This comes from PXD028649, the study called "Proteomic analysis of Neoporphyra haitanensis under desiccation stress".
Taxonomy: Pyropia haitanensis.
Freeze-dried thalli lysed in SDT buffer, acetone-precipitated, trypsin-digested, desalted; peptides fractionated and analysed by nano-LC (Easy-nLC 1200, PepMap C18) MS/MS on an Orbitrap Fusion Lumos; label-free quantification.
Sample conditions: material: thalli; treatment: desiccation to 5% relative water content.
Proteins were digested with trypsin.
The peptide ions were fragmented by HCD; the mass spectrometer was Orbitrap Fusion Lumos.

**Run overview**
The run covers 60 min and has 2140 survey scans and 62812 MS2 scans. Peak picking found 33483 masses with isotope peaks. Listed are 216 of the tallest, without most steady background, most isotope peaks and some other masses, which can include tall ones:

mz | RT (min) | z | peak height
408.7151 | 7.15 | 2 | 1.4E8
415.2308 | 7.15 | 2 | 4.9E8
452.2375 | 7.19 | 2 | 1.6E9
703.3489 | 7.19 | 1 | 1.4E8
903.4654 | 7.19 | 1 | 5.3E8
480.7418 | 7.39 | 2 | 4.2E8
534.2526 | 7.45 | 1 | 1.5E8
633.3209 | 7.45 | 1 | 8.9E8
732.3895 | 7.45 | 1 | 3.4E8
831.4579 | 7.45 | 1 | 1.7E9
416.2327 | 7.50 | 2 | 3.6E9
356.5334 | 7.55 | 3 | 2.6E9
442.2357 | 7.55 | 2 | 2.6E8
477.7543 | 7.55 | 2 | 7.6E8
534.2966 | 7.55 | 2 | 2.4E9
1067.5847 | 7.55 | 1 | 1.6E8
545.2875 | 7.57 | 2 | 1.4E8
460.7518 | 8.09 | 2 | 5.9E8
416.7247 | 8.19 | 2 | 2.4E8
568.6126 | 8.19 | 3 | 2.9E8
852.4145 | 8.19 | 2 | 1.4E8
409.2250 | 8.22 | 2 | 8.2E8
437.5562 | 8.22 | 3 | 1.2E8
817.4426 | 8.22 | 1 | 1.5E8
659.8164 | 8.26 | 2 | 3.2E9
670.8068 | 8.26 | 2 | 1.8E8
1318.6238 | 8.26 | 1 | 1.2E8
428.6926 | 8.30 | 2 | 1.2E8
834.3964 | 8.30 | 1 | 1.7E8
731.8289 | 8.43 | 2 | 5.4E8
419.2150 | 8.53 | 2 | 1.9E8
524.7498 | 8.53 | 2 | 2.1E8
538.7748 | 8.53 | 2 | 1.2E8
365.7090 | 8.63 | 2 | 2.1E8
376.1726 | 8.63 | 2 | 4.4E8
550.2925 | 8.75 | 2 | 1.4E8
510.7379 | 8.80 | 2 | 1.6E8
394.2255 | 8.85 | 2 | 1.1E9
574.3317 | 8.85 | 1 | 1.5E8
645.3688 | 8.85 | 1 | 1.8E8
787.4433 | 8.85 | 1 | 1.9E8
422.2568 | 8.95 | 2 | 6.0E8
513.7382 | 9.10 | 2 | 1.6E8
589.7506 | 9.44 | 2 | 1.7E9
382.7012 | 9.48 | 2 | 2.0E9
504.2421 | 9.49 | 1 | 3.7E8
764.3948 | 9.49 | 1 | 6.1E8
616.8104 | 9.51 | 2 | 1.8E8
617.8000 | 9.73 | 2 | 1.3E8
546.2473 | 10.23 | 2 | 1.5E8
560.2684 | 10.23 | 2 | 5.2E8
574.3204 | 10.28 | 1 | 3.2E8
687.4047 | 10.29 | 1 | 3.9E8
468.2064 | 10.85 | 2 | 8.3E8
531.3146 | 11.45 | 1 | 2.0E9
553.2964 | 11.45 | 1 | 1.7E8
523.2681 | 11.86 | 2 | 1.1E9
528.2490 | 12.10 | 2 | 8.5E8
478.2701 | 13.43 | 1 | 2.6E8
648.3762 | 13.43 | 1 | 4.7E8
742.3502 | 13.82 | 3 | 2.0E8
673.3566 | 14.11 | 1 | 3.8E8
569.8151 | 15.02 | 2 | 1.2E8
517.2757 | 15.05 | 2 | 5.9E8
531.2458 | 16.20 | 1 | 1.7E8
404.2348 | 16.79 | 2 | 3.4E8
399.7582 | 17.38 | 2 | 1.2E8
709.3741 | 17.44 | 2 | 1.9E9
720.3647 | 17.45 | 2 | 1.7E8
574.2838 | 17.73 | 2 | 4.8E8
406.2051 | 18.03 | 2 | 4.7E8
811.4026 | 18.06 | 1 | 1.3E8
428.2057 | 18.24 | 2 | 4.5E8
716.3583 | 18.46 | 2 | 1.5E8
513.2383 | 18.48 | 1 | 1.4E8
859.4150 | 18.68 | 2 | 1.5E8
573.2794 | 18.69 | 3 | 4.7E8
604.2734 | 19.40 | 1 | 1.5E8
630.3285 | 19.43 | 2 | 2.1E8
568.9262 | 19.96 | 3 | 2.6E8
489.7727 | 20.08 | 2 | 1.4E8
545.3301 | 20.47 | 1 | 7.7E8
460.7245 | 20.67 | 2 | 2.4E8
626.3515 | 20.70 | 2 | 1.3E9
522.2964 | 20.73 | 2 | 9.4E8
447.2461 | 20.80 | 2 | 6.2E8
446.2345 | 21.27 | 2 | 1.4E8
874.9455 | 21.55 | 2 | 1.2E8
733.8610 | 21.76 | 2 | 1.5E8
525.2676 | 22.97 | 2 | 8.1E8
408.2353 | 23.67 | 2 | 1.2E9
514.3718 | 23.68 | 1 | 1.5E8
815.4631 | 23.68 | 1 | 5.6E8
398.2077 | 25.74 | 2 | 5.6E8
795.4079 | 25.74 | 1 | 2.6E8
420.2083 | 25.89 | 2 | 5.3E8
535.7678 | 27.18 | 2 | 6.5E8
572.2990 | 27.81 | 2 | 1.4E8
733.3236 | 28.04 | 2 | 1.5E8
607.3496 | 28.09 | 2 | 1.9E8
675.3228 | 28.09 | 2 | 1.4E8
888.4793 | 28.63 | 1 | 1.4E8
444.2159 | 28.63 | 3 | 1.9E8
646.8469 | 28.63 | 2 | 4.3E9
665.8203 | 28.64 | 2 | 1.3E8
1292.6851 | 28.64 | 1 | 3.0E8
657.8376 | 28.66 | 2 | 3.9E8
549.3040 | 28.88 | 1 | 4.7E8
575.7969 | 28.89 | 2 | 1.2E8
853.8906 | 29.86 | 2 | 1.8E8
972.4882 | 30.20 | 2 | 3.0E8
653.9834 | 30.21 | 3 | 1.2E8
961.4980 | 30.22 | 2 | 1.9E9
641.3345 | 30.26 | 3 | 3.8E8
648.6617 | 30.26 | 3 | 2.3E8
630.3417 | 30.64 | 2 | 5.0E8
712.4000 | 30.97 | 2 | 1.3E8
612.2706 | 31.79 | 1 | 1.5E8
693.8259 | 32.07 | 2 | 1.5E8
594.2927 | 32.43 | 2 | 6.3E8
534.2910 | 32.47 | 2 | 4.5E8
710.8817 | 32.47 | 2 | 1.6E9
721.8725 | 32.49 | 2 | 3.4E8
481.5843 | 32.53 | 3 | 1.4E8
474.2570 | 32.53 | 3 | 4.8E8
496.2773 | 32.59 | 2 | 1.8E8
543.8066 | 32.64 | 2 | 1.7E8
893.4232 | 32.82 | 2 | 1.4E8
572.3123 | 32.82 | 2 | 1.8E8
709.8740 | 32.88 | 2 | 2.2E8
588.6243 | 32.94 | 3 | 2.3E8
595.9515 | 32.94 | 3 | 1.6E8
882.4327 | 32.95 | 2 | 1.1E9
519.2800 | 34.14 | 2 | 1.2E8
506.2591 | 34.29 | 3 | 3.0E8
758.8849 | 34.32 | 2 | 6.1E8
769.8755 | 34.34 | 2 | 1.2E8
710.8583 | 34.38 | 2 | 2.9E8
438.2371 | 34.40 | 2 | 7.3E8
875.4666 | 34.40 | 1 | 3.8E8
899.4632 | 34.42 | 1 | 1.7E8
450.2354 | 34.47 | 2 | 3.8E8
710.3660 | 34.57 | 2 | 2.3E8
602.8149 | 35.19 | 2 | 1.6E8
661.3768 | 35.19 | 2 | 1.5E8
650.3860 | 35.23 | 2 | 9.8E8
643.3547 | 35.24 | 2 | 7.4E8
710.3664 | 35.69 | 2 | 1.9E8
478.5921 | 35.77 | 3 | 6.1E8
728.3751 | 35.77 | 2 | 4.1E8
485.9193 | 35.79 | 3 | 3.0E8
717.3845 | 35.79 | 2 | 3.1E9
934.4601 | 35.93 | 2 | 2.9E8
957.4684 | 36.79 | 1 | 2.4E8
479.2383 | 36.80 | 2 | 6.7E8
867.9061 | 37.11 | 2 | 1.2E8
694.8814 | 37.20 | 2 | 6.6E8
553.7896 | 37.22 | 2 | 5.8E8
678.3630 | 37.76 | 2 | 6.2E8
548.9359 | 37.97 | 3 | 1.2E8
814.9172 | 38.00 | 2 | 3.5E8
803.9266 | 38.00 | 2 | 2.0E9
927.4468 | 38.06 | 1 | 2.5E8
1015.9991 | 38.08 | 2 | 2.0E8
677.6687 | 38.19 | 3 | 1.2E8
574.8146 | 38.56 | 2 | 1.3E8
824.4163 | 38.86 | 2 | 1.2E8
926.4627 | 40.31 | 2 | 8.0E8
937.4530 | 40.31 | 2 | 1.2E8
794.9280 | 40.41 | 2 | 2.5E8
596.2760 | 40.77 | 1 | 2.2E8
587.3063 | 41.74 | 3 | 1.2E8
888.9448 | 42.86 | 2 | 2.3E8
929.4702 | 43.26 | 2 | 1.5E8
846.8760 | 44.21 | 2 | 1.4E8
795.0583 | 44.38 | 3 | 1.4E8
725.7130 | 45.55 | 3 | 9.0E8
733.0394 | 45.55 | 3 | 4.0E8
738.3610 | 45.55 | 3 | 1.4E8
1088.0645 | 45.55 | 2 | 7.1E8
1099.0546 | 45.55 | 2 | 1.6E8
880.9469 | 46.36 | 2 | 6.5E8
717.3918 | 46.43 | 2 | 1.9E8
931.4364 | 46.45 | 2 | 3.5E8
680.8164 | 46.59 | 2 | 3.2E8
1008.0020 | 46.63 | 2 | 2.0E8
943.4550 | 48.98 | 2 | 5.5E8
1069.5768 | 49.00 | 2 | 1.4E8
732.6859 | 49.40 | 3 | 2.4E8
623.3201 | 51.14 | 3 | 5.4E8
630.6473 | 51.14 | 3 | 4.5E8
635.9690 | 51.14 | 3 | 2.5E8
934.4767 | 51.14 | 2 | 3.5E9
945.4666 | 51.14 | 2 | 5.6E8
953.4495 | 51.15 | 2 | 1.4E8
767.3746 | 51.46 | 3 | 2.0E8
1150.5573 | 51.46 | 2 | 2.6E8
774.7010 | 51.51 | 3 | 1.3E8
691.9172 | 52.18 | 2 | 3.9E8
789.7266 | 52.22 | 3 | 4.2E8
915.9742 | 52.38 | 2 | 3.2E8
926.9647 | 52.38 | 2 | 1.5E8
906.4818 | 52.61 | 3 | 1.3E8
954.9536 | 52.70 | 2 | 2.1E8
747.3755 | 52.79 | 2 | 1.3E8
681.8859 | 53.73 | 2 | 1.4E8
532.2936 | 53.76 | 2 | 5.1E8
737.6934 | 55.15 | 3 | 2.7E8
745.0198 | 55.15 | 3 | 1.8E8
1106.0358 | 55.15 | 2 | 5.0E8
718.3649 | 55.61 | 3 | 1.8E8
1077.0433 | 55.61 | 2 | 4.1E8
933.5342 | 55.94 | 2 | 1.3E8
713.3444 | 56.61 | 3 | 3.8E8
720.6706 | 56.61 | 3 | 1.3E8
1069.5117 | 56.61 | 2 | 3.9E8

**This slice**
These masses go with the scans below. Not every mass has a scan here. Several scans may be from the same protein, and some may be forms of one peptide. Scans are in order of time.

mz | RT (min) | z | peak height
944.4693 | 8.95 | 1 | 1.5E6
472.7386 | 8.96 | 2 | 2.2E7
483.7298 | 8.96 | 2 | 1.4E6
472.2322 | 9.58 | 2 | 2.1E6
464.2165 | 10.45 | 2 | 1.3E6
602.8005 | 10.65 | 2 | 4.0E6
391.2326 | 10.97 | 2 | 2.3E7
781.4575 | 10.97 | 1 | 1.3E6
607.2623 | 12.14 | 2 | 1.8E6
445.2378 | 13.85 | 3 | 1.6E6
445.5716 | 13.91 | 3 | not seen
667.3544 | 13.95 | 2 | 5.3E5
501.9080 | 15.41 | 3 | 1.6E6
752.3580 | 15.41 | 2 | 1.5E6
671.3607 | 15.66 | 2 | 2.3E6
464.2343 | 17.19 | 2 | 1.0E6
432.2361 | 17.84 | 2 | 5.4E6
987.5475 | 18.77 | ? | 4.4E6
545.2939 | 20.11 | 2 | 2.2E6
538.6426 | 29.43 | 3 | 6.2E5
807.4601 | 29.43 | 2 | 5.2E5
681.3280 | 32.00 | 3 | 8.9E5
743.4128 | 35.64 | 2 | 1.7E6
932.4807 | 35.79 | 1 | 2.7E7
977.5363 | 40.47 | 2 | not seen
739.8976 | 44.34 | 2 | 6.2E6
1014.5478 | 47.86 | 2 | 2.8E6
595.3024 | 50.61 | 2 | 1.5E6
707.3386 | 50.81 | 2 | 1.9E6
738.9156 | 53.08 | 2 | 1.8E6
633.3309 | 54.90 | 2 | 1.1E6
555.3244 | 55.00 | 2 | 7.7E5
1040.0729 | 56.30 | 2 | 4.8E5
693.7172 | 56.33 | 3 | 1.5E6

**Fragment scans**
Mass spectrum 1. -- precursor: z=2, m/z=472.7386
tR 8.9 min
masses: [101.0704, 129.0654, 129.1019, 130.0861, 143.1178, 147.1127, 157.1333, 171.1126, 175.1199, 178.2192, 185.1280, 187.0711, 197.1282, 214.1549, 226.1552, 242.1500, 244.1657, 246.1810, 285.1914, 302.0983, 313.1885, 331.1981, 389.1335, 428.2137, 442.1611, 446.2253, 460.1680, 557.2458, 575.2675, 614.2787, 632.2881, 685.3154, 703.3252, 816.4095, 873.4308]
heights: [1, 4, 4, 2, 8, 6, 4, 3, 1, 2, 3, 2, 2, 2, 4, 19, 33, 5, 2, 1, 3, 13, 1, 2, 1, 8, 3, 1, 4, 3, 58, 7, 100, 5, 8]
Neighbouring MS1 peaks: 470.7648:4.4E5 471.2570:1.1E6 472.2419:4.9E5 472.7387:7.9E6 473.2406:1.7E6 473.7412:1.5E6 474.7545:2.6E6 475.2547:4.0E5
Fragment ions: 147.1127: y1 +K; 244.1657: y2 +P; 331.1981: y3 +S; 446.2253: y4 +D; 575.2675: y5 +E; 632.2881: y6 +G; 703.3252: y7 +A; 816.4095: y8 +I; 873.4308: y9 +G; 129.0654: b2 +AG; 242.1500: b3 +I; 313.1885: b4 +A; 614.2787: b7 +GED; 129.1019: y1-H2O; 130.0861: y1-NH3; 226.1552: y2-H2O; 428.2137: y4-H2O; 685.3154: y7-H2O; 101.0704: a2; 214.1549: a3; 285.1914: a4; 143.1178: internal GI-CO; 157.1333: internal IA-CO; 171.1126: internal GI; 185.1280: internal IA; 187.0711: internal GE; 302.0983: internal GED; 389.1335: internal GEDS
Putative peptide: AGIAGEDSPK 0.99
Source protein: Uncharacterized protein (I4F81_008167, A0ACC3C7A1, Pyropia yezoensis)

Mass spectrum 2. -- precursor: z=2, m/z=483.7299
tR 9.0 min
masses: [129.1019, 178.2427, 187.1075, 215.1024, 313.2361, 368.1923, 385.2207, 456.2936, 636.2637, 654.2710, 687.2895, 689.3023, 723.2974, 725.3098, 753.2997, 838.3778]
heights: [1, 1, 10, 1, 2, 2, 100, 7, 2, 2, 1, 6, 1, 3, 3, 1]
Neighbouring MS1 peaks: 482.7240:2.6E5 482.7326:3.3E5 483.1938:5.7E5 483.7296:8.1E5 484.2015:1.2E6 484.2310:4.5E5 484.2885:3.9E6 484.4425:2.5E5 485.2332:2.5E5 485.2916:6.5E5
Fragment ions: 654.2710: y6; 725.3098: y7 +A; 636.2637: b7; 723.2974: b8 +S; 129.1019: y1-H2O
Putative peptide: AGIAGEDSPK, carrying a sodium ion in place of a proton (+21.982 Da) at an undetermined site 0.40
Source protein: Uncharacterized protein (I4F81_008167, A0ACC3C7A1, Pyropia yezoensis), if the peptide is right

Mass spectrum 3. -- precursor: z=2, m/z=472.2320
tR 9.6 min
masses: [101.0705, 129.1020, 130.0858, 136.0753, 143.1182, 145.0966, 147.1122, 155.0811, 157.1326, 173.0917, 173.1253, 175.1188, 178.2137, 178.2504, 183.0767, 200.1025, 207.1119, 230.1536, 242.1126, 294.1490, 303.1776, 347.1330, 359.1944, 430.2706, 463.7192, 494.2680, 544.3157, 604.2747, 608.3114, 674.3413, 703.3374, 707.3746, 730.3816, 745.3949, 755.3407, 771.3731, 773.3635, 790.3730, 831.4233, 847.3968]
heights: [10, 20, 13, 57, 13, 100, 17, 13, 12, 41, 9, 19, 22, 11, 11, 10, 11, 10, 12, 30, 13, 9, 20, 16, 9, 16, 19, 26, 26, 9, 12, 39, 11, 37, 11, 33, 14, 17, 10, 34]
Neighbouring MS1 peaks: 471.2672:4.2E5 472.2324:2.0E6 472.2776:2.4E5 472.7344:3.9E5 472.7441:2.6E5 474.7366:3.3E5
Fragment ions: 147.1122: y1 +K; 294.1490: y2 +M(ox); 494.2680: y4 +SI; 608.3114: y5 +N; 771.3731: y6 +Y; 173.0917: b2 +TA; 129.1020: y1-H2O; 130.0858: y1-NH3; 430.2706: y4-CH4SO; 707.3746: y6-CH4SO; 155.0811: b2-H2O; 145.0966: a2; 463.7192: parent-NH3^2; 136.0753: imm(Y)
Putative peptide: TAYNSIM(ox)K 0.99
Source protein: Uncharacterized protein (I4F81_008167, A0ACC3C7A1, Pyropia yezoensis)

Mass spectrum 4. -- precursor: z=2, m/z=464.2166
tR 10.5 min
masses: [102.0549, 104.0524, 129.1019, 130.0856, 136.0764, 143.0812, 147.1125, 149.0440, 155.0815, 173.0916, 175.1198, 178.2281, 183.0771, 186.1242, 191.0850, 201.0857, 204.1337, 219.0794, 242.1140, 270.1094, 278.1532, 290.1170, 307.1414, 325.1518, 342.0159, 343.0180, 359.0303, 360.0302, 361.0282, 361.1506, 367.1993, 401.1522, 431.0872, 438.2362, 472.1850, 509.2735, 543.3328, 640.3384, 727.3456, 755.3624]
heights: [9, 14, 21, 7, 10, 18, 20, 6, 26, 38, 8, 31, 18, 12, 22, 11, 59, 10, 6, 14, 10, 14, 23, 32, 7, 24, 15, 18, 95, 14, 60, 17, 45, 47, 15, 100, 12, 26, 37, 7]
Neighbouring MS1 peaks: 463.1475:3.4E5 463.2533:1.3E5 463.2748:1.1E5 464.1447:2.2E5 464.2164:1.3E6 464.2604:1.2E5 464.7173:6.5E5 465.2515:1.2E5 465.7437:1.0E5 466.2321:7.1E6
Fragment ions: 147.1125: y1 +K; 204.1337: y2 +G; 367.1993: y3 +Y; 438.2362: y4 +A; 509.2735: y5 +A; 727.3456: y7 +SM; 201.0857: b2 +EA; 129.1019: y1-H2O; 130.0856: y1-NH3; 186.1242: y2-H2O; 183.0771: b2-H2O; 270.1094: b3-H2O; 401.1522: b4-H2O; 472.1850: b5-H2O; 102.0549: a1; 173.0916: a2; 143.0812: internal AA; 191.0850: internal SM-CO; 219.0794: internal SM; 290.1170: internal ASM; 104.0524: imm(M); 136.0764: imm(Y)
Putative peptide: EASMAAYGK 0.99
Source protein: Uncharacterized protein (I4F81_012605, A0ACC3CJ65, Pyropia yezoensis)

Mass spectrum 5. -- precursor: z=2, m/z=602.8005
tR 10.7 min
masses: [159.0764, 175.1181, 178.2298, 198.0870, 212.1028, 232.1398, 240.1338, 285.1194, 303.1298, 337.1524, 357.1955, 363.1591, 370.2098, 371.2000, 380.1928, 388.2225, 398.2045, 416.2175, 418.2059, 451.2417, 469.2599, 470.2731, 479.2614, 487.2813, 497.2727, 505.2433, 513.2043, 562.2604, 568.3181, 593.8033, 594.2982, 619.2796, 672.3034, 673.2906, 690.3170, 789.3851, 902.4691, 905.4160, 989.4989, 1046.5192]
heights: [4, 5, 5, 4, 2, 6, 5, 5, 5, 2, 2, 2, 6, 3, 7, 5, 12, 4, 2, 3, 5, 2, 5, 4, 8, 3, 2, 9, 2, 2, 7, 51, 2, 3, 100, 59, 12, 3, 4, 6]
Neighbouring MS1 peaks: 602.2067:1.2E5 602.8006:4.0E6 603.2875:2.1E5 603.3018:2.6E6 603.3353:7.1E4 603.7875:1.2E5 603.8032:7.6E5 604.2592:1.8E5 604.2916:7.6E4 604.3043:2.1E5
Fragment ions: 175.1181: y1 +R; 232.1398: y2 +G; 418.2059: y4 +GE; 505.2433: y5 +S; 562.2604: y6 +G; 619.2796: y7 +G; 690.3170: y8 +A; 789.3851: y9 +V; 902.4691: y10 +L; 989.4989: y11 +S; 1046.5192: y12 +G; 159.0764: b2 +GT; 303.1298: b4 +GS; 416.2175: b5 +L; 672.3034: y8-H2O; 673.2906: y8-NH3; 337.1524: y8-NH3^2; 198.0870: b3-H2O; 285.1194: b4-H2O; 398.2045: b5-H2O; 497.2727: b6-H2O; 568.3181: b7-H2O; 593.8033: parent-H2O^2
Putative peptide: GTGSLVAGGSGEGR 0.99
Source protein: Uncharacterized protein (I4F81_012605, A0ACC3CJ65, Pyropia yezoensis)

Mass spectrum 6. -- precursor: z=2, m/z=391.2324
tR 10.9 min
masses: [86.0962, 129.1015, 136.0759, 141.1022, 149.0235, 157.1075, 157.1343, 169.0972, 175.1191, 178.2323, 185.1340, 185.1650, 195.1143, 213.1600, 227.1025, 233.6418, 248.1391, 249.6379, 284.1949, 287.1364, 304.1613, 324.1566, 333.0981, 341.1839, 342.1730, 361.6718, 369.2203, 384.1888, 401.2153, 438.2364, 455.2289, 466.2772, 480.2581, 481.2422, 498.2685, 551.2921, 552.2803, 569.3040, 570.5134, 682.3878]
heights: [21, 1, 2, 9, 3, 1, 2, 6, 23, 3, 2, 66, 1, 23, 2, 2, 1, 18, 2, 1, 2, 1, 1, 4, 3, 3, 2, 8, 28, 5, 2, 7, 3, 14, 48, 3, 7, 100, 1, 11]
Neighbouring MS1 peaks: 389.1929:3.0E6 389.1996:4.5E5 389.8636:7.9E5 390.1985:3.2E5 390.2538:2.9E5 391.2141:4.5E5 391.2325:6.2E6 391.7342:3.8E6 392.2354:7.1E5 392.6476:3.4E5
Fragment ions: 175.1191: y1 +R; 304.1613: y2 +E; 401.2153: y3 +P; 498.2685: y4 +P; 249.6379: y4^2; 569.3040: y5 +A; 682.3878: y6 +I; 213.1600: b2 +VI; 284.1949: b3 +A; 157.1075: y1-H2O; 287.1364: y2-NH3; 384.1888: y3-NH3; 480.2581: y4-H2O; 481.2422: y4-NH3; 551.2921: y5-H2O; 552.2803: y5-NH3; 185.1650: a2; 141.1022: internal AP-CO; 169.0972: internal AP; 195.1143: internal PP; 227.1025: internal PE; 324.1566: internal PPE; 86.0962: imm(L/I)
Putative peptide: VIAPPER 0.99
Source protein: Uncharacterized protein (I4F81_008167, A0ACC3C7A1, Pyropia yezoensis)

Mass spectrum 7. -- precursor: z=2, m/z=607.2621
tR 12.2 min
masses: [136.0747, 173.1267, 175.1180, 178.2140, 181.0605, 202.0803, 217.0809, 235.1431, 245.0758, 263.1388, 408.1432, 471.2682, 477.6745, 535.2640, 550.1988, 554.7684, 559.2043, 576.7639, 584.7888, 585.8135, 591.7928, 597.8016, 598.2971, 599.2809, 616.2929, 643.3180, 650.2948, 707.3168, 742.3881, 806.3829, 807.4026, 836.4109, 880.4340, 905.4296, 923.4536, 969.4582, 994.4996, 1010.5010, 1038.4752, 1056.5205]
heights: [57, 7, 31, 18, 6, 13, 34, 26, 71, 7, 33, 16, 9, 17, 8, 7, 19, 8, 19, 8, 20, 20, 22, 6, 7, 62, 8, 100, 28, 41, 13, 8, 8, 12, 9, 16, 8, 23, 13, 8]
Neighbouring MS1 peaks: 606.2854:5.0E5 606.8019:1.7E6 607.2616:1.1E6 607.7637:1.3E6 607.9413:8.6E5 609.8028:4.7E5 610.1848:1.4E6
Fragment ions: 175.1180: y1 +R; 535.2640: y5; 650.2948: y6 +D; 707.3168: y7 +G; 806.3829: y8 +V; 969.4582: y9 +Y; 245.0758: b2 +DE; 408.1432: b3 +Y; 471.2682: y5-CH4SO; 643.3180: y7-CH4SO; 742.3881: y8-CH4SO; 217.0809: a2; 235.1431: internal YV-CO; 263.1388: internal YV; 136.0747: imm(Y)
Putative peptide: DEYVGDAAM(ox)AR 0.99
Source protein: Uncharacterized protein (I4F81_008167, A0ACC3C7A1, Pyropia yezoensis)

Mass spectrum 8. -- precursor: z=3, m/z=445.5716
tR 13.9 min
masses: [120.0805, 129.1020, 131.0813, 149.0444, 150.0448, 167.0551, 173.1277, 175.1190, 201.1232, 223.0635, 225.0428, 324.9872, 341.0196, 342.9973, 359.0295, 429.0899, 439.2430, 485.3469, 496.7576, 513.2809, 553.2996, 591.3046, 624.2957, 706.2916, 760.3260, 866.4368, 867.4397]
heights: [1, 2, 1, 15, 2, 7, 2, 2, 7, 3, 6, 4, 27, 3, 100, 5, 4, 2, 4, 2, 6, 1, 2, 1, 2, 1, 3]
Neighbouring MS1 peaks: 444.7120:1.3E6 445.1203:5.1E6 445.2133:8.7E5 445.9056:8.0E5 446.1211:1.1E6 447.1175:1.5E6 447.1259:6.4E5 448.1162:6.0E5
Fragment ions: 175.1190: y1 +R; 513.2809: y5; 439.2430: y8^2 +AHR; 496.7576: y9^2 +D; 553.2996: y10^2 +L; 201.1232: a2
Putative peptide: DILDAHRPPSGR as its M+1 isotope 0.90
Source protein: Photosystem I P700 chlorophyll a apoprotein A2 (psaB, Q1XDK3, Pyropia yezoensis)

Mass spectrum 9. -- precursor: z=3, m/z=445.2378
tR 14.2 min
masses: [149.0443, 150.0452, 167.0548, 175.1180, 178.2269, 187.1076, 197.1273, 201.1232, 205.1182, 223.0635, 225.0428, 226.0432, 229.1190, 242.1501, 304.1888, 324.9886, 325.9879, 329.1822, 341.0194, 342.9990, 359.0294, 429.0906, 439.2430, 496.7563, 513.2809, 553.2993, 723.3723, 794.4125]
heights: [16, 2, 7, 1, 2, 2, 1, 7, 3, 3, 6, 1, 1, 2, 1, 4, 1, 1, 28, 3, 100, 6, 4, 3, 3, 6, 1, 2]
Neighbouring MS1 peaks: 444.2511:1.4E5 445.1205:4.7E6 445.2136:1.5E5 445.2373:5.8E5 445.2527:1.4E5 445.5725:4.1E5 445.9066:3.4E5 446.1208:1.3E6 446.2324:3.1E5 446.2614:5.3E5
Fragment ions: 175.1180: y1 +R; 513.2809: y5; 439.2430: y8^2 +AHR; 496.7563: y9^2 +D; 553.2993: y10^2 +L; 229.1190: b2 +DI; 201.1232: a2
Putative peptide: DILDAHRPPSGR 0.90
Source protein: Photosystem I P700 chlorophyll a apoprotein A2 (psaB, Q1XDK3, Pyropia yezoensis)

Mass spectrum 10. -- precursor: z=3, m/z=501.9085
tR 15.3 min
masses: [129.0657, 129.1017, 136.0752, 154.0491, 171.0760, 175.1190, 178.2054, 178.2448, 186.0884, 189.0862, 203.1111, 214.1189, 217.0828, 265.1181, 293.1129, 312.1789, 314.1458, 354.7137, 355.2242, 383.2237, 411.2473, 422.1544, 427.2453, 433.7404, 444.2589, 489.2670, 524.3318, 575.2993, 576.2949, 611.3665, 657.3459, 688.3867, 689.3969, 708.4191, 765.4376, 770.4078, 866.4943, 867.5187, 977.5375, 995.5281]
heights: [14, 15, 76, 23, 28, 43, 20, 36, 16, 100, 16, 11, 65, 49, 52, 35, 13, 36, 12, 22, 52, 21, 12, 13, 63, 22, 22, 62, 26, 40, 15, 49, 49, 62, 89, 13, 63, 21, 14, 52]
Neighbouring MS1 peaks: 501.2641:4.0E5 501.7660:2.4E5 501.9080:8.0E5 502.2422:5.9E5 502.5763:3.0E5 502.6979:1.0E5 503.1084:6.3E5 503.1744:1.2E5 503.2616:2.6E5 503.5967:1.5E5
Fragment ions: 175.1190: y1 +R; 312.1789: y2 +H; 411.2473: y3 +V; 524.3318: y4 +I; 611.3665: y5 +S; 708.4191: y6 +P; 354.7137: y6^2; 765.4376: y7 +G; 383.2237: y7^2; 866.4943: y8 +T; 433.7404: y8^2; 995.5281: y9 +E; 217.0828: b2 +SE; 489.2670: y9-H2O^2; 189.0862: a2; 265.1181: internal EY-CO; 293.1129: internal EY; 422.1544: internal EYE; 136.0752: imm(Y)
Putative peptide: SEYEETGPSIVHR 0.99
Source protein: Uncharacterized protein (I4F81_008167, A0ACC3C7A1, Pyropia yezoensis)

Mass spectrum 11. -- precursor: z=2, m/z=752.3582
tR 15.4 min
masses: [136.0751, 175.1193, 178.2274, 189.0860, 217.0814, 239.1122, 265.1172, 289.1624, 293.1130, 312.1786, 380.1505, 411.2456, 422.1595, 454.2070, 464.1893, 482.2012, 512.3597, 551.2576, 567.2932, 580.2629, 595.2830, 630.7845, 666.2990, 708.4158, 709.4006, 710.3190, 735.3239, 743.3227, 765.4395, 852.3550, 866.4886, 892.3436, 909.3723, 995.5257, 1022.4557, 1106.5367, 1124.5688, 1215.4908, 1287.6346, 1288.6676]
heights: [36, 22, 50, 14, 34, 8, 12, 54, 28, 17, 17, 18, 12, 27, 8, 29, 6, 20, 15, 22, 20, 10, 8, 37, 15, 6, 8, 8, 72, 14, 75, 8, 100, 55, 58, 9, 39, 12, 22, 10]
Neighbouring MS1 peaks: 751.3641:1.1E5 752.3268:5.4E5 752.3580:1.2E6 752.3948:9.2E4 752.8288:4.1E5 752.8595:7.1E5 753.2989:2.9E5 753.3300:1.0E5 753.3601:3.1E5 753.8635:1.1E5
The same neutral mass as scan 10, in a different charge state and at about the same time. Recurring here: scan 10's b2, y1, y2, y3, y6, y7, y8 and y9.
Fragment ions: 175.1193: y1 +R; 312.1786: y2 +H; 411.2456: y3 +V; 708.4158: y6 +PSI; 765.4395: y7 +G; 866.4886: y8 +T; 995.5257: y9 +E; 1124.5688: y10 +E; 1287.6346: y11 +Y; 217.0814: b2 +SE; 380.1505: b3 +Y; 189.0860: a2; 265.1172: internal EY-CO; 293.1130: internal EY; 422.1595: internal EYE; 136.0751: imm(Y)
Putative peptide: SEYEETGPSIVHR 0.99
Source protein: Uncharacterized protein (I4F81_008167, A0ACC3C7A1, Pyropia yezoensis)

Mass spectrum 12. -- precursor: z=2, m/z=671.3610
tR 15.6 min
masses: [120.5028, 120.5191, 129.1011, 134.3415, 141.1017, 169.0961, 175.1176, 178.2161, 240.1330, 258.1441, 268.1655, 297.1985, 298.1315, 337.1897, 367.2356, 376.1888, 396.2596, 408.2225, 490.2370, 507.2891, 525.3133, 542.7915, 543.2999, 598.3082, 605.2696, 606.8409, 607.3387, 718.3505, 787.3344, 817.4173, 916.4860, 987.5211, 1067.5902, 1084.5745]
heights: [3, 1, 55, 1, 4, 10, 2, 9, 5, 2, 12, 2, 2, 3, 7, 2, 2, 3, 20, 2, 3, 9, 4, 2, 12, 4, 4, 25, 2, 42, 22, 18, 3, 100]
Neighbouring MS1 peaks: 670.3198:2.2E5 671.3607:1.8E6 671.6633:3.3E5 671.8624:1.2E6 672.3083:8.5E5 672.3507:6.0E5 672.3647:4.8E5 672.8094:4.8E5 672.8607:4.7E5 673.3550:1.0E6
Fragment ions: 175.1176: y1 +R; 376.1888: y4 +GSG; 490.2370: y5 +N; 605.2696: y6 +D; 718.3505: y7 +I; 817.4173: y8 +V; 916.4860: y9 +V; 987.5211: y10 +A; 1084.5745: y11 +P; 542.7915: y11^2; 606.8409: y12^2 +K; 258.1441: b2 +(ac)-SK; 525.3133: b5 +PAV; 240.1330: b2-H2O; 337.1897: b3-H2O; 408.2225: b4-H2O; 507.2891: b5-H2O; 607.3387: b6-NH3; 141.1017: internal PA-CO; 169.0961: internal PA; 268.1655: internal PAV; 367.2356: internal PAVV; 396.2596: internal KPAV
Putative peptide: (ac)-SKPAVVIDNGSGR 0.98
Source protein: Uncharacterized protein (I4F81_008167, A0ACC3C7A1, Pyropia yezoensis)

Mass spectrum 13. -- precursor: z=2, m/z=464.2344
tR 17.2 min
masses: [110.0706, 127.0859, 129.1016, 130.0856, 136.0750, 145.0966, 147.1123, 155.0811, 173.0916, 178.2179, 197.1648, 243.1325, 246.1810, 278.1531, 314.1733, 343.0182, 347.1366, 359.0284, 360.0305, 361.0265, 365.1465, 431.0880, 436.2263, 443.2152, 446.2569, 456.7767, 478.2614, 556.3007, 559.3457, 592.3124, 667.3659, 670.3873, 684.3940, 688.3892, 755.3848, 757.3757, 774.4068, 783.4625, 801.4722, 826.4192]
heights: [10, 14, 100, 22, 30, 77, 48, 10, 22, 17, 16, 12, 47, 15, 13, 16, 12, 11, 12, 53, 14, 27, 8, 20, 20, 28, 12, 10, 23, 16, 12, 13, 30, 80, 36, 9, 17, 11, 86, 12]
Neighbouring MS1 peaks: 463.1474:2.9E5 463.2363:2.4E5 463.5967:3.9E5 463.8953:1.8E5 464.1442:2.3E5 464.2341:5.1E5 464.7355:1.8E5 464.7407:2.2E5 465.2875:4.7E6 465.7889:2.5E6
Compared with scan 3, this peptide measures about 16.00 Da lighter. Shared peaks include scan 3's b2 and y1. Shifted by that mass: scan 3's y2 to 278.1531, y4 to 478.2614, y5 to 592.3124, y6 to 755.3848.
Fragment ions: 147.1123: y1 +K; 278.1531: y2 +M; 478.2614: y4 +SI; 592.3124: y5 +N; 755.3848: y6 +Y; 826.4192: y7 +A; 173.0916: b2 +TA; 129.1016: y1-H2O; 130.0856: y1-NH3; 155.0811: b2-H2O; 145.0966: a2; 347.1366: internal YNS-H2O; 365.1465: internal YNS; 136.0750: imm(Y)
Putative peptide: TAYNSIMK 0.99
Source protein: Uncharacterized protein (I4F81_008167, A0ACC3C7A1, Pyropia yezoensis)

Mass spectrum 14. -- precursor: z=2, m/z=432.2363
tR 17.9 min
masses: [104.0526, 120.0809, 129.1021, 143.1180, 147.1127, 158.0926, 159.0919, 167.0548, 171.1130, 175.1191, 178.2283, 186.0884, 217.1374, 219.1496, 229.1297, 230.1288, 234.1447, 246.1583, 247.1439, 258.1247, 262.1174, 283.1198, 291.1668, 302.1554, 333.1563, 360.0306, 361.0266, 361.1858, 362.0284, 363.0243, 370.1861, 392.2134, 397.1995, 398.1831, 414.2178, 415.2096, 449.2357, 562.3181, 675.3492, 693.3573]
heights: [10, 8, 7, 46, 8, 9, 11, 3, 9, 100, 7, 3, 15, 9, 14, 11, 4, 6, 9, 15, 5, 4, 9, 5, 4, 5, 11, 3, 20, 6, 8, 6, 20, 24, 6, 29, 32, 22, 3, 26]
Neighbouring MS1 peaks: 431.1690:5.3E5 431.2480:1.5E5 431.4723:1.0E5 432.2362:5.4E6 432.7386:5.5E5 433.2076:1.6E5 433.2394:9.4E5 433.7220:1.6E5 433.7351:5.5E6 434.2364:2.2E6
Fragment ions: 147.1127: y1 +K; 234.1447: y2 +S; 291.1668: y3 +G; 392.2134: y4 +T; 449.2357: y5 +G; 562.3181: y6 +I; 693.3573: y7 +M; 171.1130: b2 +GI; 302.1554: b3 +M; 129.1021: y1-H2O; 675.3492: y7-H2O; 143.1180: a2; 104.0526: imm(M)
Putative peptide: GIMIGTGSK 0.99
Source protein: Uncharacterized protein (I4F81_008167, A0ACC3C7A1, Pyropia yezoensis)

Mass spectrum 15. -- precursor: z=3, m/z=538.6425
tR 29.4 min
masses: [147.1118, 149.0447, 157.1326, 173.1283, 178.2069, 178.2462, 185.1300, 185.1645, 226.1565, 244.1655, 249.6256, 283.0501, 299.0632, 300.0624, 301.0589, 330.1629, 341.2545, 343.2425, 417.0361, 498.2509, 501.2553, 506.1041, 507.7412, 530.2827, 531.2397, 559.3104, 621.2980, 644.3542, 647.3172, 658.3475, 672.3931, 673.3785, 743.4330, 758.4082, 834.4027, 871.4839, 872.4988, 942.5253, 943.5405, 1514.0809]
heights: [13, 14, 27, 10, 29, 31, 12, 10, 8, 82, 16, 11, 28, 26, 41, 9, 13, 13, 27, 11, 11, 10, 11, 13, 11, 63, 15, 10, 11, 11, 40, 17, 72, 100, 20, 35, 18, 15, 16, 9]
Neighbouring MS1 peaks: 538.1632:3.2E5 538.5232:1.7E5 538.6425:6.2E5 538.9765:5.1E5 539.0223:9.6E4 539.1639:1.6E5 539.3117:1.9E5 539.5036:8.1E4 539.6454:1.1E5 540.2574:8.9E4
Fragment ions: 147.1118: y1 +K; 244.1655: y2 +P; 559.3104: y5 +SEV; 672.3931: y6 +L; 743.4330: y7 +A; 341.2545: b3 +KVI; 644.3542: b6 +TSD; 758.4082: b8 +GG; 871.4839: b9 +I; 942.5253: b10 +A; 226.1565: y2-H2O; 157.1326: internal IA-CO; 185.1300: internal IA
Putative peptide: KVITSDGGIALSEVPK 0.99
Source protein: Uncharacterized protein (I4F81_012605, A0ACC3CJ65, Pyropia yezoensis)

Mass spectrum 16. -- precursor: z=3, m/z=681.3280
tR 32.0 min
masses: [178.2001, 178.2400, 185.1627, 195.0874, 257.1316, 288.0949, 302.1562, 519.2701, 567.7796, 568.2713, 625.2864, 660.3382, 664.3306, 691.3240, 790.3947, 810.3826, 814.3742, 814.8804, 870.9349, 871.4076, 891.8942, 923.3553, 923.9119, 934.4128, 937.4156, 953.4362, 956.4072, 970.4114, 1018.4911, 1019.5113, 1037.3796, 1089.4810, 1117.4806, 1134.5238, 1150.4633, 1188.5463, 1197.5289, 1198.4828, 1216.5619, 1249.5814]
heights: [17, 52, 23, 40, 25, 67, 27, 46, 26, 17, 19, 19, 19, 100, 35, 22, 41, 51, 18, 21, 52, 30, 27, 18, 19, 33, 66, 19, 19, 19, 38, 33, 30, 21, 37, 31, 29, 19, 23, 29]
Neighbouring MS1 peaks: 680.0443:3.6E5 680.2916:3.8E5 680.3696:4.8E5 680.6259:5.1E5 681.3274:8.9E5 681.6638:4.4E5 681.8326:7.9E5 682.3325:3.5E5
Fragment ions: 519.2701: y5; 691.3240: y7 +GD; 790.3947: y8 +V; 1197.5289: y11 +DEY; 814.3742: y16^2; 870.9349: y17^2 +I; 302.1562: b3 +GIM; 814.8804: y16^2+i
Putative peptide: GIMIGTGSKDEYVGDAAMAR 0.90
Source protein: Uncharacterized protein (I4F81_008167, A0ACC3C7A1, Pyropia yezoensis)

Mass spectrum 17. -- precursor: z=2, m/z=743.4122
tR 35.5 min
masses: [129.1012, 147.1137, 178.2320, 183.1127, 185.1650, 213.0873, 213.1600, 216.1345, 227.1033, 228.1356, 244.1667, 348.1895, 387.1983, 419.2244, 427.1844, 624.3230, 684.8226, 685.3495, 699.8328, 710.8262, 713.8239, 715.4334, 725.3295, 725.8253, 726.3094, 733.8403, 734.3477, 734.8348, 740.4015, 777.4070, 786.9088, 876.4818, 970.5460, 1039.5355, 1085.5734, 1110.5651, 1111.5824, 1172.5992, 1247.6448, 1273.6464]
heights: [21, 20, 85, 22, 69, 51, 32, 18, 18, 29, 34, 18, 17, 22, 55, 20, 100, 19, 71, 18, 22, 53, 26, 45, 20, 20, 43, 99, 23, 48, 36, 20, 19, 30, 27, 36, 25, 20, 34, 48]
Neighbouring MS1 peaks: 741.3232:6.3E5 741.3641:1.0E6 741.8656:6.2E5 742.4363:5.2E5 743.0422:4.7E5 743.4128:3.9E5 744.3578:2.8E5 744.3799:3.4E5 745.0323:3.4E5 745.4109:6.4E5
Against scan 15, the neutral mass is about 128.10 Da lighter. Recurring here: that scan's y1 and y2. Moved by the same mass: that scan's b3 to 213.1600 (b2 here).
Fragment ions: 147.1137: y1 +K; 244.1667: y2 +P; 970.5460: y10; 1085.5734: y11 +D; 1172.5992: y12 +S; 1273.6464: y13 +T; 213.1600: b2 +VI; 129.1012: y1-H2O; 685.3495: y14-NH3^2; 185.1650: a2
Putative peptide: VITSDGGIALSEVPK 0.90
Source protein: Uncharacterized protein (I4F81_012605, A0ACC3CJ65, Pyropia yezoensis)
Probable second peptide in the scan: INPDVDPEVHAYVSTGLANSK, charge 3, m/z 742.71; its peaks: 419.2244: y4; 777.4070: y8; 1039.5355: y10; 1110.5651: y11

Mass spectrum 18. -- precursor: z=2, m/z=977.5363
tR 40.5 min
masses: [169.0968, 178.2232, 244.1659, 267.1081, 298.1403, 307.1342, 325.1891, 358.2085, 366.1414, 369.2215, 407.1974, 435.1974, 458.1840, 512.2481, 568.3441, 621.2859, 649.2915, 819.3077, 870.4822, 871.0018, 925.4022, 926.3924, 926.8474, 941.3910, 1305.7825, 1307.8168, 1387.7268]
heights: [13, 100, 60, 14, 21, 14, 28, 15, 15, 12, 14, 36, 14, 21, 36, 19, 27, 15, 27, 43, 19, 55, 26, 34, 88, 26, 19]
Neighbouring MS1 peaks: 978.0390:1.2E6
Fragment ions: 244.1659: y2 +PK; 358.2085: y3 +N; 568.3441: y5 +PL; 1305.7825: y12; 870.4822: y16^2; 649.2915: b6; 298.1403: internal PAE; 325.1891: internal PLN; 435.1974: internal PAEH
Putative peptide: VDPAEHPILLTEAPLNPK 0.90
Source protein: Uncharacterized protein (I4F81_008167, A0ACC3C7A1, Pyropia yezoensis)

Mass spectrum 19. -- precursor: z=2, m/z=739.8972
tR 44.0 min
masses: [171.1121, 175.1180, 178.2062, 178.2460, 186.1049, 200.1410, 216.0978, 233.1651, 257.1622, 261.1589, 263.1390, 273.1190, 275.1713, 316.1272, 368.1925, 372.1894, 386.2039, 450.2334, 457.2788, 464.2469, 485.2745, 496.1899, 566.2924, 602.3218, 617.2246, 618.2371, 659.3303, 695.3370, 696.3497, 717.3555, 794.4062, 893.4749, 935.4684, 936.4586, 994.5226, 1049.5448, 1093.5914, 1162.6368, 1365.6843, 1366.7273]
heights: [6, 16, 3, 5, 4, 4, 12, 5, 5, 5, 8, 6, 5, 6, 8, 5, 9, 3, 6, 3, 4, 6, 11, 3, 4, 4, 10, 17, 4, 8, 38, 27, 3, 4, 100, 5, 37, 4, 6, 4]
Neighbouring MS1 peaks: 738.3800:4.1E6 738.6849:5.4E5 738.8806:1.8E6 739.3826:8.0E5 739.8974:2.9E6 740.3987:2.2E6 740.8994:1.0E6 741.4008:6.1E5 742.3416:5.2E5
Fragment ions: 175.1180: y1 +R; 566.2924: y4 +YLD; 695.3370: y5 +E; 794.4062: y6 +V; 893.4749: y7 +V; 994.5226: y8 +T; 1093.5914: y9 +V; 171.1121: b2 +LG; 386.2039: b4 +SQ; 485.2745: b5 +V; 273.1190: y2-NH3; 602.3218: y10-H2O^2; 368.1925: b4-H2O; 457.2788: a5; 216.0978: internal SQ; 372.1894: internal GSQV
Putative peptide: LGSQVTVVEYLDR 0.99
Source protein: Uncharacterized protein (I4F81_012605, A0ACC3CJ65, Pyropia yezoensis)

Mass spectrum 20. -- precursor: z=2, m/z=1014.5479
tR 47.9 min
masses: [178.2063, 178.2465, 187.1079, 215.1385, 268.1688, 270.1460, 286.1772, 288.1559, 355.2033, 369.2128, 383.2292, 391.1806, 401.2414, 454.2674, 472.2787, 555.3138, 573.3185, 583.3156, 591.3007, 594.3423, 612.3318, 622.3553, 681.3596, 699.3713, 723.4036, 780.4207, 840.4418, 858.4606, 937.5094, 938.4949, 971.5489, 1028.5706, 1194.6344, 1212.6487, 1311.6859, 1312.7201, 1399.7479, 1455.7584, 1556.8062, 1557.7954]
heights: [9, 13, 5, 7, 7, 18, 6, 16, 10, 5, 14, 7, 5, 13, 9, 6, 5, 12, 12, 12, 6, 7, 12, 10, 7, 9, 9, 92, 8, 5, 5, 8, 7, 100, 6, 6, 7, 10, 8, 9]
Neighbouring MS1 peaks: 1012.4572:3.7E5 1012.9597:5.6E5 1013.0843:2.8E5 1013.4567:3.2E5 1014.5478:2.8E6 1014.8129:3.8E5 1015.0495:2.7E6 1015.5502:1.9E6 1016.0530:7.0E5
Fragment ions: 391.1806: y3 +DEK; 591.3007: y5 +TV; 858.4606: y8 +PGL; 971.5489: y9 +L; 1028.5706: y10 +G; 1212.6487: y12 +PS; 1455.7584: y15 +GSV; 1556.8062: y16 +T; 187.1079: b2 +SV; 288.1559: b3 +T; 401.2414: b4 +L; 472.2787: b5 +A; 573.3185: b6 +T; 840.4418: y8-H2O; 1194.6344: y12-H2O; 270.1460: b3-H2O; 383.2292: b4-H2O; 454.2674: b5-H2O; 555.3138: b6-H2O; 612.3318: b7-H2O; 699.3713: b8-H2O; 215.1385: internal TL; 286.1772: internal TLA; 369.2128: internal PGLT
Putative peptide: SVTLATGSVPSGLPGLTVDEK 0.99
Source protein: Uncharacterized protein (I4F81_012605, A0ACC3CJ65, Pyropia yezoensis)

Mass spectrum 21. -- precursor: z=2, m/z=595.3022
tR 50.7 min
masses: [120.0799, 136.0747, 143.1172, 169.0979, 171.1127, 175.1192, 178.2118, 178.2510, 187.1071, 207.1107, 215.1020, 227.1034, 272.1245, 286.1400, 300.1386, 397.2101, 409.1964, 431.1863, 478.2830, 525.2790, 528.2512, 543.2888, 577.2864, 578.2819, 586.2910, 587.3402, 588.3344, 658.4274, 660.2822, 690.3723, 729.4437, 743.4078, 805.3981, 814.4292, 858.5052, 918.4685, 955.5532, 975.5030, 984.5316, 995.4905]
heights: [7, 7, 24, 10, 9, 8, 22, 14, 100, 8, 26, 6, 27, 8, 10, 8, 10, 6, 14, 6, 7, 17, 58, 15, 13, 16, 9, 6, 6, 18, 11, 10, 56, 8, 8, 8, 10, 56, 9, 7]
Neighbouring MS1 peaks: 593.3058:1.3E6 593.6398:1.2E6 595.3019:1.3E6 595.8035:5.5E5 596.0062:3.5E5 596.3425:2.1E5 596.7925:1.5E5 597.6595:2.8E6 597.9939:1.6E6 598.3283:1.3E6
Fragment ions: 409.1964: y3 +MMK; 577.2864: y5 +PA; 690.3723: y6 +L; 805.3981: y7 +D; 918.4685: y8 +I; 975.5030: y9 +G; 215.1020: b2 +DV; 272.1245: b3 +G; 187.1071: a2; 586.2910: parent-H2O^2; 143.1172: internal GI-CO; 169.0979: internal PA; 171.1127: internal GI; 286.1400: internal GID; 300.1386: internal PAM; 397.2101: internal DLPA
Putative peptide: DVGIDLPAMMK 0.99
Source protein: Uncharacterized protein (I4F81_012605, A0ACC3CJ65, Pyropia yezoensis)

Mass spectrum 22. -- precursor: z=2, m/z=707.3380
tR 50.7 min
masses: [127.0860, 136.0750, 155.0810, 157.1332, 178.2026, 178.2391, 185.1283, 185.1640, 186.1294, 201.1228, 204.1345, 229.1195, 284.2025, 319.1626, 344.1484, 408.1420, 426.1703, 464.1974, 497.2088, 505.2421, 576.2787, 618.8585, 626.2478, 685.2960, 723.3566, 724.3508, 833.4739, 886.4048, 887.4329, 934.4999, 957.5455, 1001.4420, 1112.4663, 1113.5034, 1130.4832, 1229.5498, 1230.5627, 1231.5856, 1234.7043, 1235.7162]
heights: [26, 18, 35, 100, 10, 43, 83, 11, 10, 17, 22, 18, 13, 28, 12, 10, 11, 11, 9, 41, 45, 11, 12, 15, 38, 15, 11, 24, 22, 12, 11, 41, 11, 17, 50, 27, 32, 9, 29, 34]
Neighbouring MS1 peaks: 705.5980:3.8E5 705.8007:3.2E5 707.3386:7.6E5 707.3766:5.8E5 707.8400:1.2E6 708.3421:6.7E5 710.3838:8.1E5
Fragment ions: 204.1345: y2 +GK; 319.1626: y3 +D; 505.2421: y4 +W; 576.2787: y5 +A; 723.3566: y6 +F; 886.4048: y7 +Y; 1001.4420: y8 +D; 1130.4832: y9 +E; 1229.5498: y10 +V; 185.1283: b2 +AL; 1112.4663: y9-H2O; 157.1332: a2; 201.1228: internal VE-CO; 229.1195: internal VE; 344.1484: internal VED; 408.1420: internal EDY; 426.1703: internal DYF; 136.0750: imm(Y); 186.1294: b2+i; 1230.5627: y10+i
Putative peptide: ALVEDYFAWDGK 0.99
Source protein: Uncharacterized protein (I4F81_001533, A0ACC3BLS6, Pyropia yezoensis)

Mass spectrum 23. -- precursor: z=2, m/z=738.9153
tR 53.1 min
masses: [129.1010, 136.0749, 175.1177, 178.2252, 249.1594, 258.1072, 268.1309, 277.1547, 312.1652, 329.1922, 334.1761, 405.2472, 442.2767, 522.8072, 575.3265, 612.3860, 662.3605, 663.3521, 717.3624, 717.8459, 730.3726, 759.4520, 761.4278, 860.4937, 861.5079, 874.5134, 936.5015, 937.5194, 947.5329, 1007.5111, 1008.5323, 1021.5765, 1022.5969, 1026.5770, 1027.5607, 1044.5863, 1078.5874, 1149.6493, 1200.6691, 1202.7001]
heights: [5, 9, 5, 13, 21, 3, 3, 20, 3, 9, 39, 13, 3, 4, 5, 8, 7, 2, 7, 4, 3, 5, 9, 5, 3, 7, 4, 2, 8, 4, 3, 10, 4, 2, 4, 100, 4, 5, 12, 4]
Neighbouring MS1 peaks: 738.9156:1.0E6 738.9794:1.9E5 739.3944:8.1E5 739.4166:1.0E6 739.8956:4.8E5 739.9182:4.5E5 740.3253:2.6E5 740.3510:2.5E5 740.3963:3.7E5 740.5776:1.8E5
Fragment ions: 175.1177: y1 +R; 329.1922: y3 +PG; 442.2767: y4 +L; 612.3860: y6 +GI; 759.4520: y7 +F; 860.4937: y8 +T; 947.5329: y9 +S; 1044.5863: y10 +P; 1200.6691: y12 +GV; 277.1547: b2 +LY; 334.1761: b3 +G; 312.1652: y3-NH3; 1026.5770: y10-H2O; 1027.5607: y10-NH3; 249.1594: a2; 136.0749: imm(Y)
Putative peptide: LYGVPSTFGILPGR 0.99
Source protein: Uncharacterized protein (I4F81_012605, A0ACC3CJ65, Pyropia yezoensis)

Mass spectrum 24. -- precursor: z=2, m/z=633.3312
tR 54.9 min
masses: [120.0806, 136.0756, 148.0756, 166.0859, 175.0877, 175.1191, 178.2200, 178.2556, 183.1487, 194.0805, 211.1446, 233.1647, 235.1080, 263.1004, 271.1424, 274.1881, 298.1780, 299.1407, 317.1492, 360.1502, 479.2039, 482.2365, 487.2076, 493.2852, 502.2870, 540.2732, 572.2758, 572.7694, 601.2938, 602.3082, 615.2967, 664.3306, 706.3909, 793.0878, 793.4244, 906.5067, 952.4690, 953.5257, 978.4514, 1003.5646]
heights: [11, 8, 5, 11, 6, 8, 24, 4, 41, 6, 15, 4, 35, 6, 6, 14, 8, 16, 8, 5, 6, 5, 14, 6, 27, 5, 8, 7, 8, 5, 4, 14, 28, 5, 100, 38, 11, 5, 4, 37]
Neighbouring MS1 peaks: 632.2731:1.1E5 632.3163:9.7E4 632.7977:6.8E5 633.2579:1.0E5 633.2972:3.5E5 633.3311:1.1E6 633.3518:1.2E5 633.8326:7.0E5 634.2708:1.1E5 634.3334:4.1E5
Fragment ions: 175.1191: y1 +R; 274.1881: y2 +V; 706.3909: y6; 793.4244: y7 +S; 906.5067: y8 +L; 1003.5646: y9 +P; 502.2870: y9^2; 263.1004: b2 +DF; 360.1502: b3 +P; 493.2852: y9-H2O^2; 235.1080: a2; 183.1487: internal PL-CO; 211.1446: internal PL; 298.1780: internal PLS; 120.0806: imm(F)
Putative peptide: DFPLSGFVEVR 0.99
Source protein: Uncharacterized protein (I4F81_003136, A0ACC3BSH4, Pyropia yezoensis)

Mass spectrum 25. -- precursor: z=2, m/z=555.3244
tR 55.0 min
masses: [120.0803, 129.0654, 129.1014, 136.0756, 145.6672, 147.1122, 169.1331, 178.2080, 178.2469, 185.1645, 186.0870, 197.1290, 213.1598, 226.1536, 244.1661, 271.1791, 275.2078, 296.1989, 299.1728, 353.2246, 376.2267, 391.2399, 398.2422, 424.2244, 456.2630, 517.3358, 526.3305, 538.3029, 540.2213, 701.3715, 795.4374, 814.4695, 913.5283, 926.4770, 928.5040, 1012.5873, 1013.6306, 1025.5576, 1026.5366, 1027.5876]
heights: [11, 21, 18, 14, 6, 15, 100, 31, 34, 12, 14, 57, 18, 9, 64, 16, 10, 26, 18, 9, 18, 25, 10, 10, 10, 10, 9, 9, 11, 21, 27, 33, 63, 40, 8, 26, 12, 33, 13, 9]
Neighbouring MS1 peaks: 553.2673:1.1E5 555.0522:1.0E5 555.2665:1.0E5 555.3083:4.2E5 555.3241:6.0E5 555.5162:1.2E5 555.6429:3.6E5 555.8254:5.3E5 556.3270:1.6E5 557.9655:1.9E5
Fragment ions: 147.1122: y1 +K; 244.1661: y2 +P; 391.2399: y3 +F; 538.3029: y4 +F; 701.3715: y5 +Y; 913.5283: y7 +VL; 1012.5873: y8 +V; 197.1290: b2 +PV; 296.1989: b3 +V; 129.1014: y1-H2O; 226.1536: y2-H2O; 169.1331: a2; 185.1645: internal VL-CO; 213.1598: internal VL; 376.2267: internal VLY; 424.2244: internal LYF; 120.0803: imm(F); 136.0756: imm(Y)
Putative peptide: PVVLYFFPK 0.99
Source protein: Uncharacterized protein (I4F81_012605, A0ACC3CJ65, Pyropia yezoensis)

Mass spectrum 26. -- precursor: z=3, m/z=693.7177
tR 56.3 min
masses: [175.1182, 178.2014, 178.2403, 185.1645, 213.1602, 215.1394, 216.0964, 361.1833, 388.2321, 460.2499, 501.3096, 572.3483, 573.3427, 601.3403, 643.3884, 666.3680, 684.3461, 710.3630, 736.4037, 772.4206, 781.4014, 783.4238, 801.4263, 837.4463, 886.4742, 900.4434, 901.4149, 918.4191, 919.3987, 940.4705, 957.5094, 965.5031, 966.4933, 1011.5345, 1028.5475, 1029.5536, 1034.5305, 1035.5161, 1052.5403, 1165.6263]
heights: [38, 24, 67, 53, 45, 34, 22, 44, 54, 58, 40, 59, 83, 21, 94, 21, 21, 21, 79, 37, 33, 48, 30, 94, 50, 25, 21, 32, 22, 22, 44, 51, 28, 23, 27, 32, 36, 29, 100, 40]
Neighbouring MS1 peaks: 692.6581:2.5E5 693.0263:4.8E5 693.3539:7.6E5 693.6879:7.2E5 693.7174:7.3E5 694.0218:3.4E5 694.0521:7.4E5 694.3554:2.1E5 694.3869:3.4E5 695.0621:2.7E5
Fragment ions: 175.1182: y1 +R; 361.1833: y3 +GE; 460.2499: y4 +V; 573.3427: y5 +L; 736.4037: y6 +Y; 837.4463: y7 +T; 965.5031: y8 +Q; 1052.5403: y9 +S; 1165.6263: y10 +L; 213.1602: b2 +VL; 801.4263: b8; 1034.5305: y9-H2O; 1035.5161: y9-NH3; 666.3680: y12-H2O^2; 783.4238: b8-H2O; 185.1645: a2; 215.1394: internal LT; 216.0964: internal SQ
Putative peptide: VLTTLDSALLSQTYLVGER 0.99
Source protein: Uncharacterized protein (I4F81_001533, A0ACC3BLS6, Pyropia yezoensis)

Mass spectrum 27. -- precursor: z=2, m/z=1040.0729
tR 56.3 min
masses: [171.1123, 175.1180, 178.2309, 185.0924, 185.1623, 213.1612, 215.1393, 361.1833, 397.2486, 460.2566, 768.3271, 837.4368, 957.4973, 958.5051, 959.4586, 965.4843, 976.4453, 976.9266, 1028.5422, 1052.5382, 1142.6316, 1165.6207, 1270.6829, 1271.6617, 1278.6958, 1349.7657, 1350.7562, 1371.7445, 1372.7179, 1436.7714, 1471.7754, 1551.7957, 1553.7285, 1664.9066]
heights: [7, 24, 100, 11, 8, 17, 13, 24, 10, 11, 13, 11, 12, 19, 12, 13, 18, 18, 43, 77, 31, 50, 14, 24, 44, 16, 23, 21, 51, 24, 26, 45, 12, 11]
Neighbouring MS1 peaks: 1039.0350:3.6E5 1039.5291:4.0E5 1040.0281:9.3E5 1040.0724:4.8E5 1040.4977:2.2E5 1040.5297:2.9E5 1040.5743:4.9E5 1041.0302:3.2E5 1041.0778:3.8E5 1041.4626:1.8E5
The same neutral mass as scan 26, at another charge and at about the same time. Recurring here: that scan's b2, y1, y3, y4, y7, y9 and y10.
Fragment ions: 175.1180: y1 +R; 361.1833: y3 +GE; 460.2566: y4 +V; 837.4368: y7 +TYL; 1052.5382: y9 +SQ; 1165.6207: y10 +L; 1278.6958: y11 +L; 1349.7657: y12 +A; 1436.7714: y13 +S; 1551.7957: y14 +D; 1664.9066: y15 +L; 213.1612: b2 +VL; 397.2486: b4-H2O; 185.1623: a2; 215.1393: internal LT
Putative peptide: VLTTLDSALLSQTYLVGER 0.99
Source protein: Uncharacterized protein (I4F81_001533, A0ACC3BLS6, Pyropia yezoensis)

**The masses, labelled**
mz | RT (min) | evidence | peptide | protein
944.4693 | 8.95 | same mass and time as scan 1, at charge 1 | AGIAGEDSPK | Uncharacterized protein (A0ACC3C7A1)
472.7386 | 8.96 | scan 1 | AGIAGEDSPK | Uncharacterized protein (A0ACC3C7A1)
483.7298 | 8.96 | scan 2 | AGIAGEDSPK with a sodium ion in place of a proton (+21.982 Da); the site is not settled (only a guess) | Uncharacterized protein (A0ACC3C7A1), if the peptide is right
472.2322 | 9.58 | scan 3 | TAYNSIM(ox)K | Uncharacterized protein (A0ACC3C7A1)
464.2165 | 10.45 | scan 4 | EASMAAYGK | Uncharacterized protein (A0ACC3CJ65)
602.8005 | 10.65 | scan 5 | GTGSLVAGGSGEGR | Uncharacterized protein (A0ACC3CJ65)
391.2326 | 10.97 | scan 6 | VIAPPER | Uncharacterized protein (A0ACC3C7A1)
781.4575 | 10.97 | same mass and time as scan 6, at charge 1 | VIAPPER | Uncharacterized protein (A0ACC3C7A1)
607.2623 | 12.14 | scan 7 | DEYVGDAAM(ox)AR | Uncharacterized protein (A0ACC3C7A1)
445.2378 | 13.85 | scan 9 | DILDAHRPPSGR | psaB
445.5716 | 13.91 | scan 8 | DILDAHRPPSGR as its M+1 isotope | psaB
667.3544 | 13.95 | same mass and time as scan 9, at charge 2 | DILDAHRPPSGR | psaB
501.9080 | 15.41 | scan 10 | SEYEETGPSIVHR | Uncharacterized protein (A0ACC3C7A1)
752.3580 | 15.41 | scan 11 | SEYEETGPSIVHR | Uncharacterized protein (A0ACC3C7A1)
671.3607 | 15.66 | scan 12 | (ac)-SKPAVVIDNGSGR | Uncharacterized protein (A0ACC3C7A1)
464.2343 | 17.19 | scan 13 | TAYNSIMK | Uncharacterized protein (A0ACC3C7A1)
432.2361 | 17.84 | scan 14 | GIMIGTGSK | Uncharacterized protein (A0ACC3C7A1)
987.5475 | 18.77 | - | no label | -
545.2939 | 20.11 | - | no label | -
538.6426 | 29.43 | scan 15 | KVITSDGGIALSEVPK | Uncharacterized protein (A0ACC3CJ65)
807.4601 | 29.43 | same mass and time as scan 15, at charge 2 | KVITSDGGIALSEVPK | Uncharacterized protein (A0ACC3CJ65)
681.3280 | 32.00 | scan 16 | GIMIGTGSKDEYVGDAAMAR | Uncharacterized protein (A0ACC3C7A1)
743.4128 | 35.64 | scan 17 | VITSDGGIALSEVPK | Uncharacterized protein (A0ACC3CJ65)
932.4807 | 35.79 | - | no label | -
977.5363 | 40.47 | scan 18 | VDPAEHPILLTEAPLNPK | Uncharacterized protein (A0ACC3C7A1)
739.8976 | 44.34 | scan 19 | LGSQVTVVEYLDR | Uncharacterized protein (A0ACC3CJ65)
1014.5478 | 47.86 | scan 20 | SVTLATGSVPSGLPGLTVDEK | Uncharacterized protein (A0ACC3CJ65)
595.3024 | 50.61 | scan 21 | DVGIDLPAMMK | Uncharacterized protein (A0ACC3CJ65)
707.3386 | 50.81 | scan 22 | ALVEDYFAWDGK | Uncharacterized protein (A0ACC3BLS6)
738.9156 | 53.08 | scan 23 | LYGVPSTFGILPGR | Uncharacterized protein (A0ACC3CJ65)
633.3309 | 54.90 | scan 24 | DFPLSGFVEVR | Uncharacterized protein (A0ACC3BSH4)
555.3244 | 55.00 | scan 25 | PVVLYFFPK | Uncharacterized protein (A0ACC3CJ65)
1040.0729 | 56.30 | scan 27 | VLTTLDSALLSQTYLVGER | Uncharacterized protein (A0ACC3BLS6)
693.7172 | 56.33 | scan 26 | VLTTLDSALLSQTYLVGER | Uncharacterized protein (A0ACC3BLS6)

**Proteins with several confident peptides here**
- Scans 1, 3, 6, 7, 10, 11, 12, 13, 14, 16 and 18: 9 peptides of Uncharacterized protein (I4F81_008167, A0ACC3C7A1, Pyropia yezoensis). These scans cover residues 2-14, 17-26, 40-59, 94-111, 275-282, 327-333 and 358-370 of its 373 residues. Scan 2 may belong here too.
- Scans 4, 5, 15, 17, 19, 20, 21, 23 and 25: 9 peptides of Uncharacterized protein (I4F81_012605, A0ACC3CJ65, Pyropia yezoensis). These scans cover residues 99-107, 167-180, 420-430, 457-470, 488-524, 545-557 and 809-817 of its 821 residues.
- Scans 22, 26 and 27: 2 peptides of Uncharacterized protein (I4F81_001533, A0ACC3BLS6, Pyropia yezoensis). These scans cover residues 601-619 and 848-859 of its 875 residues.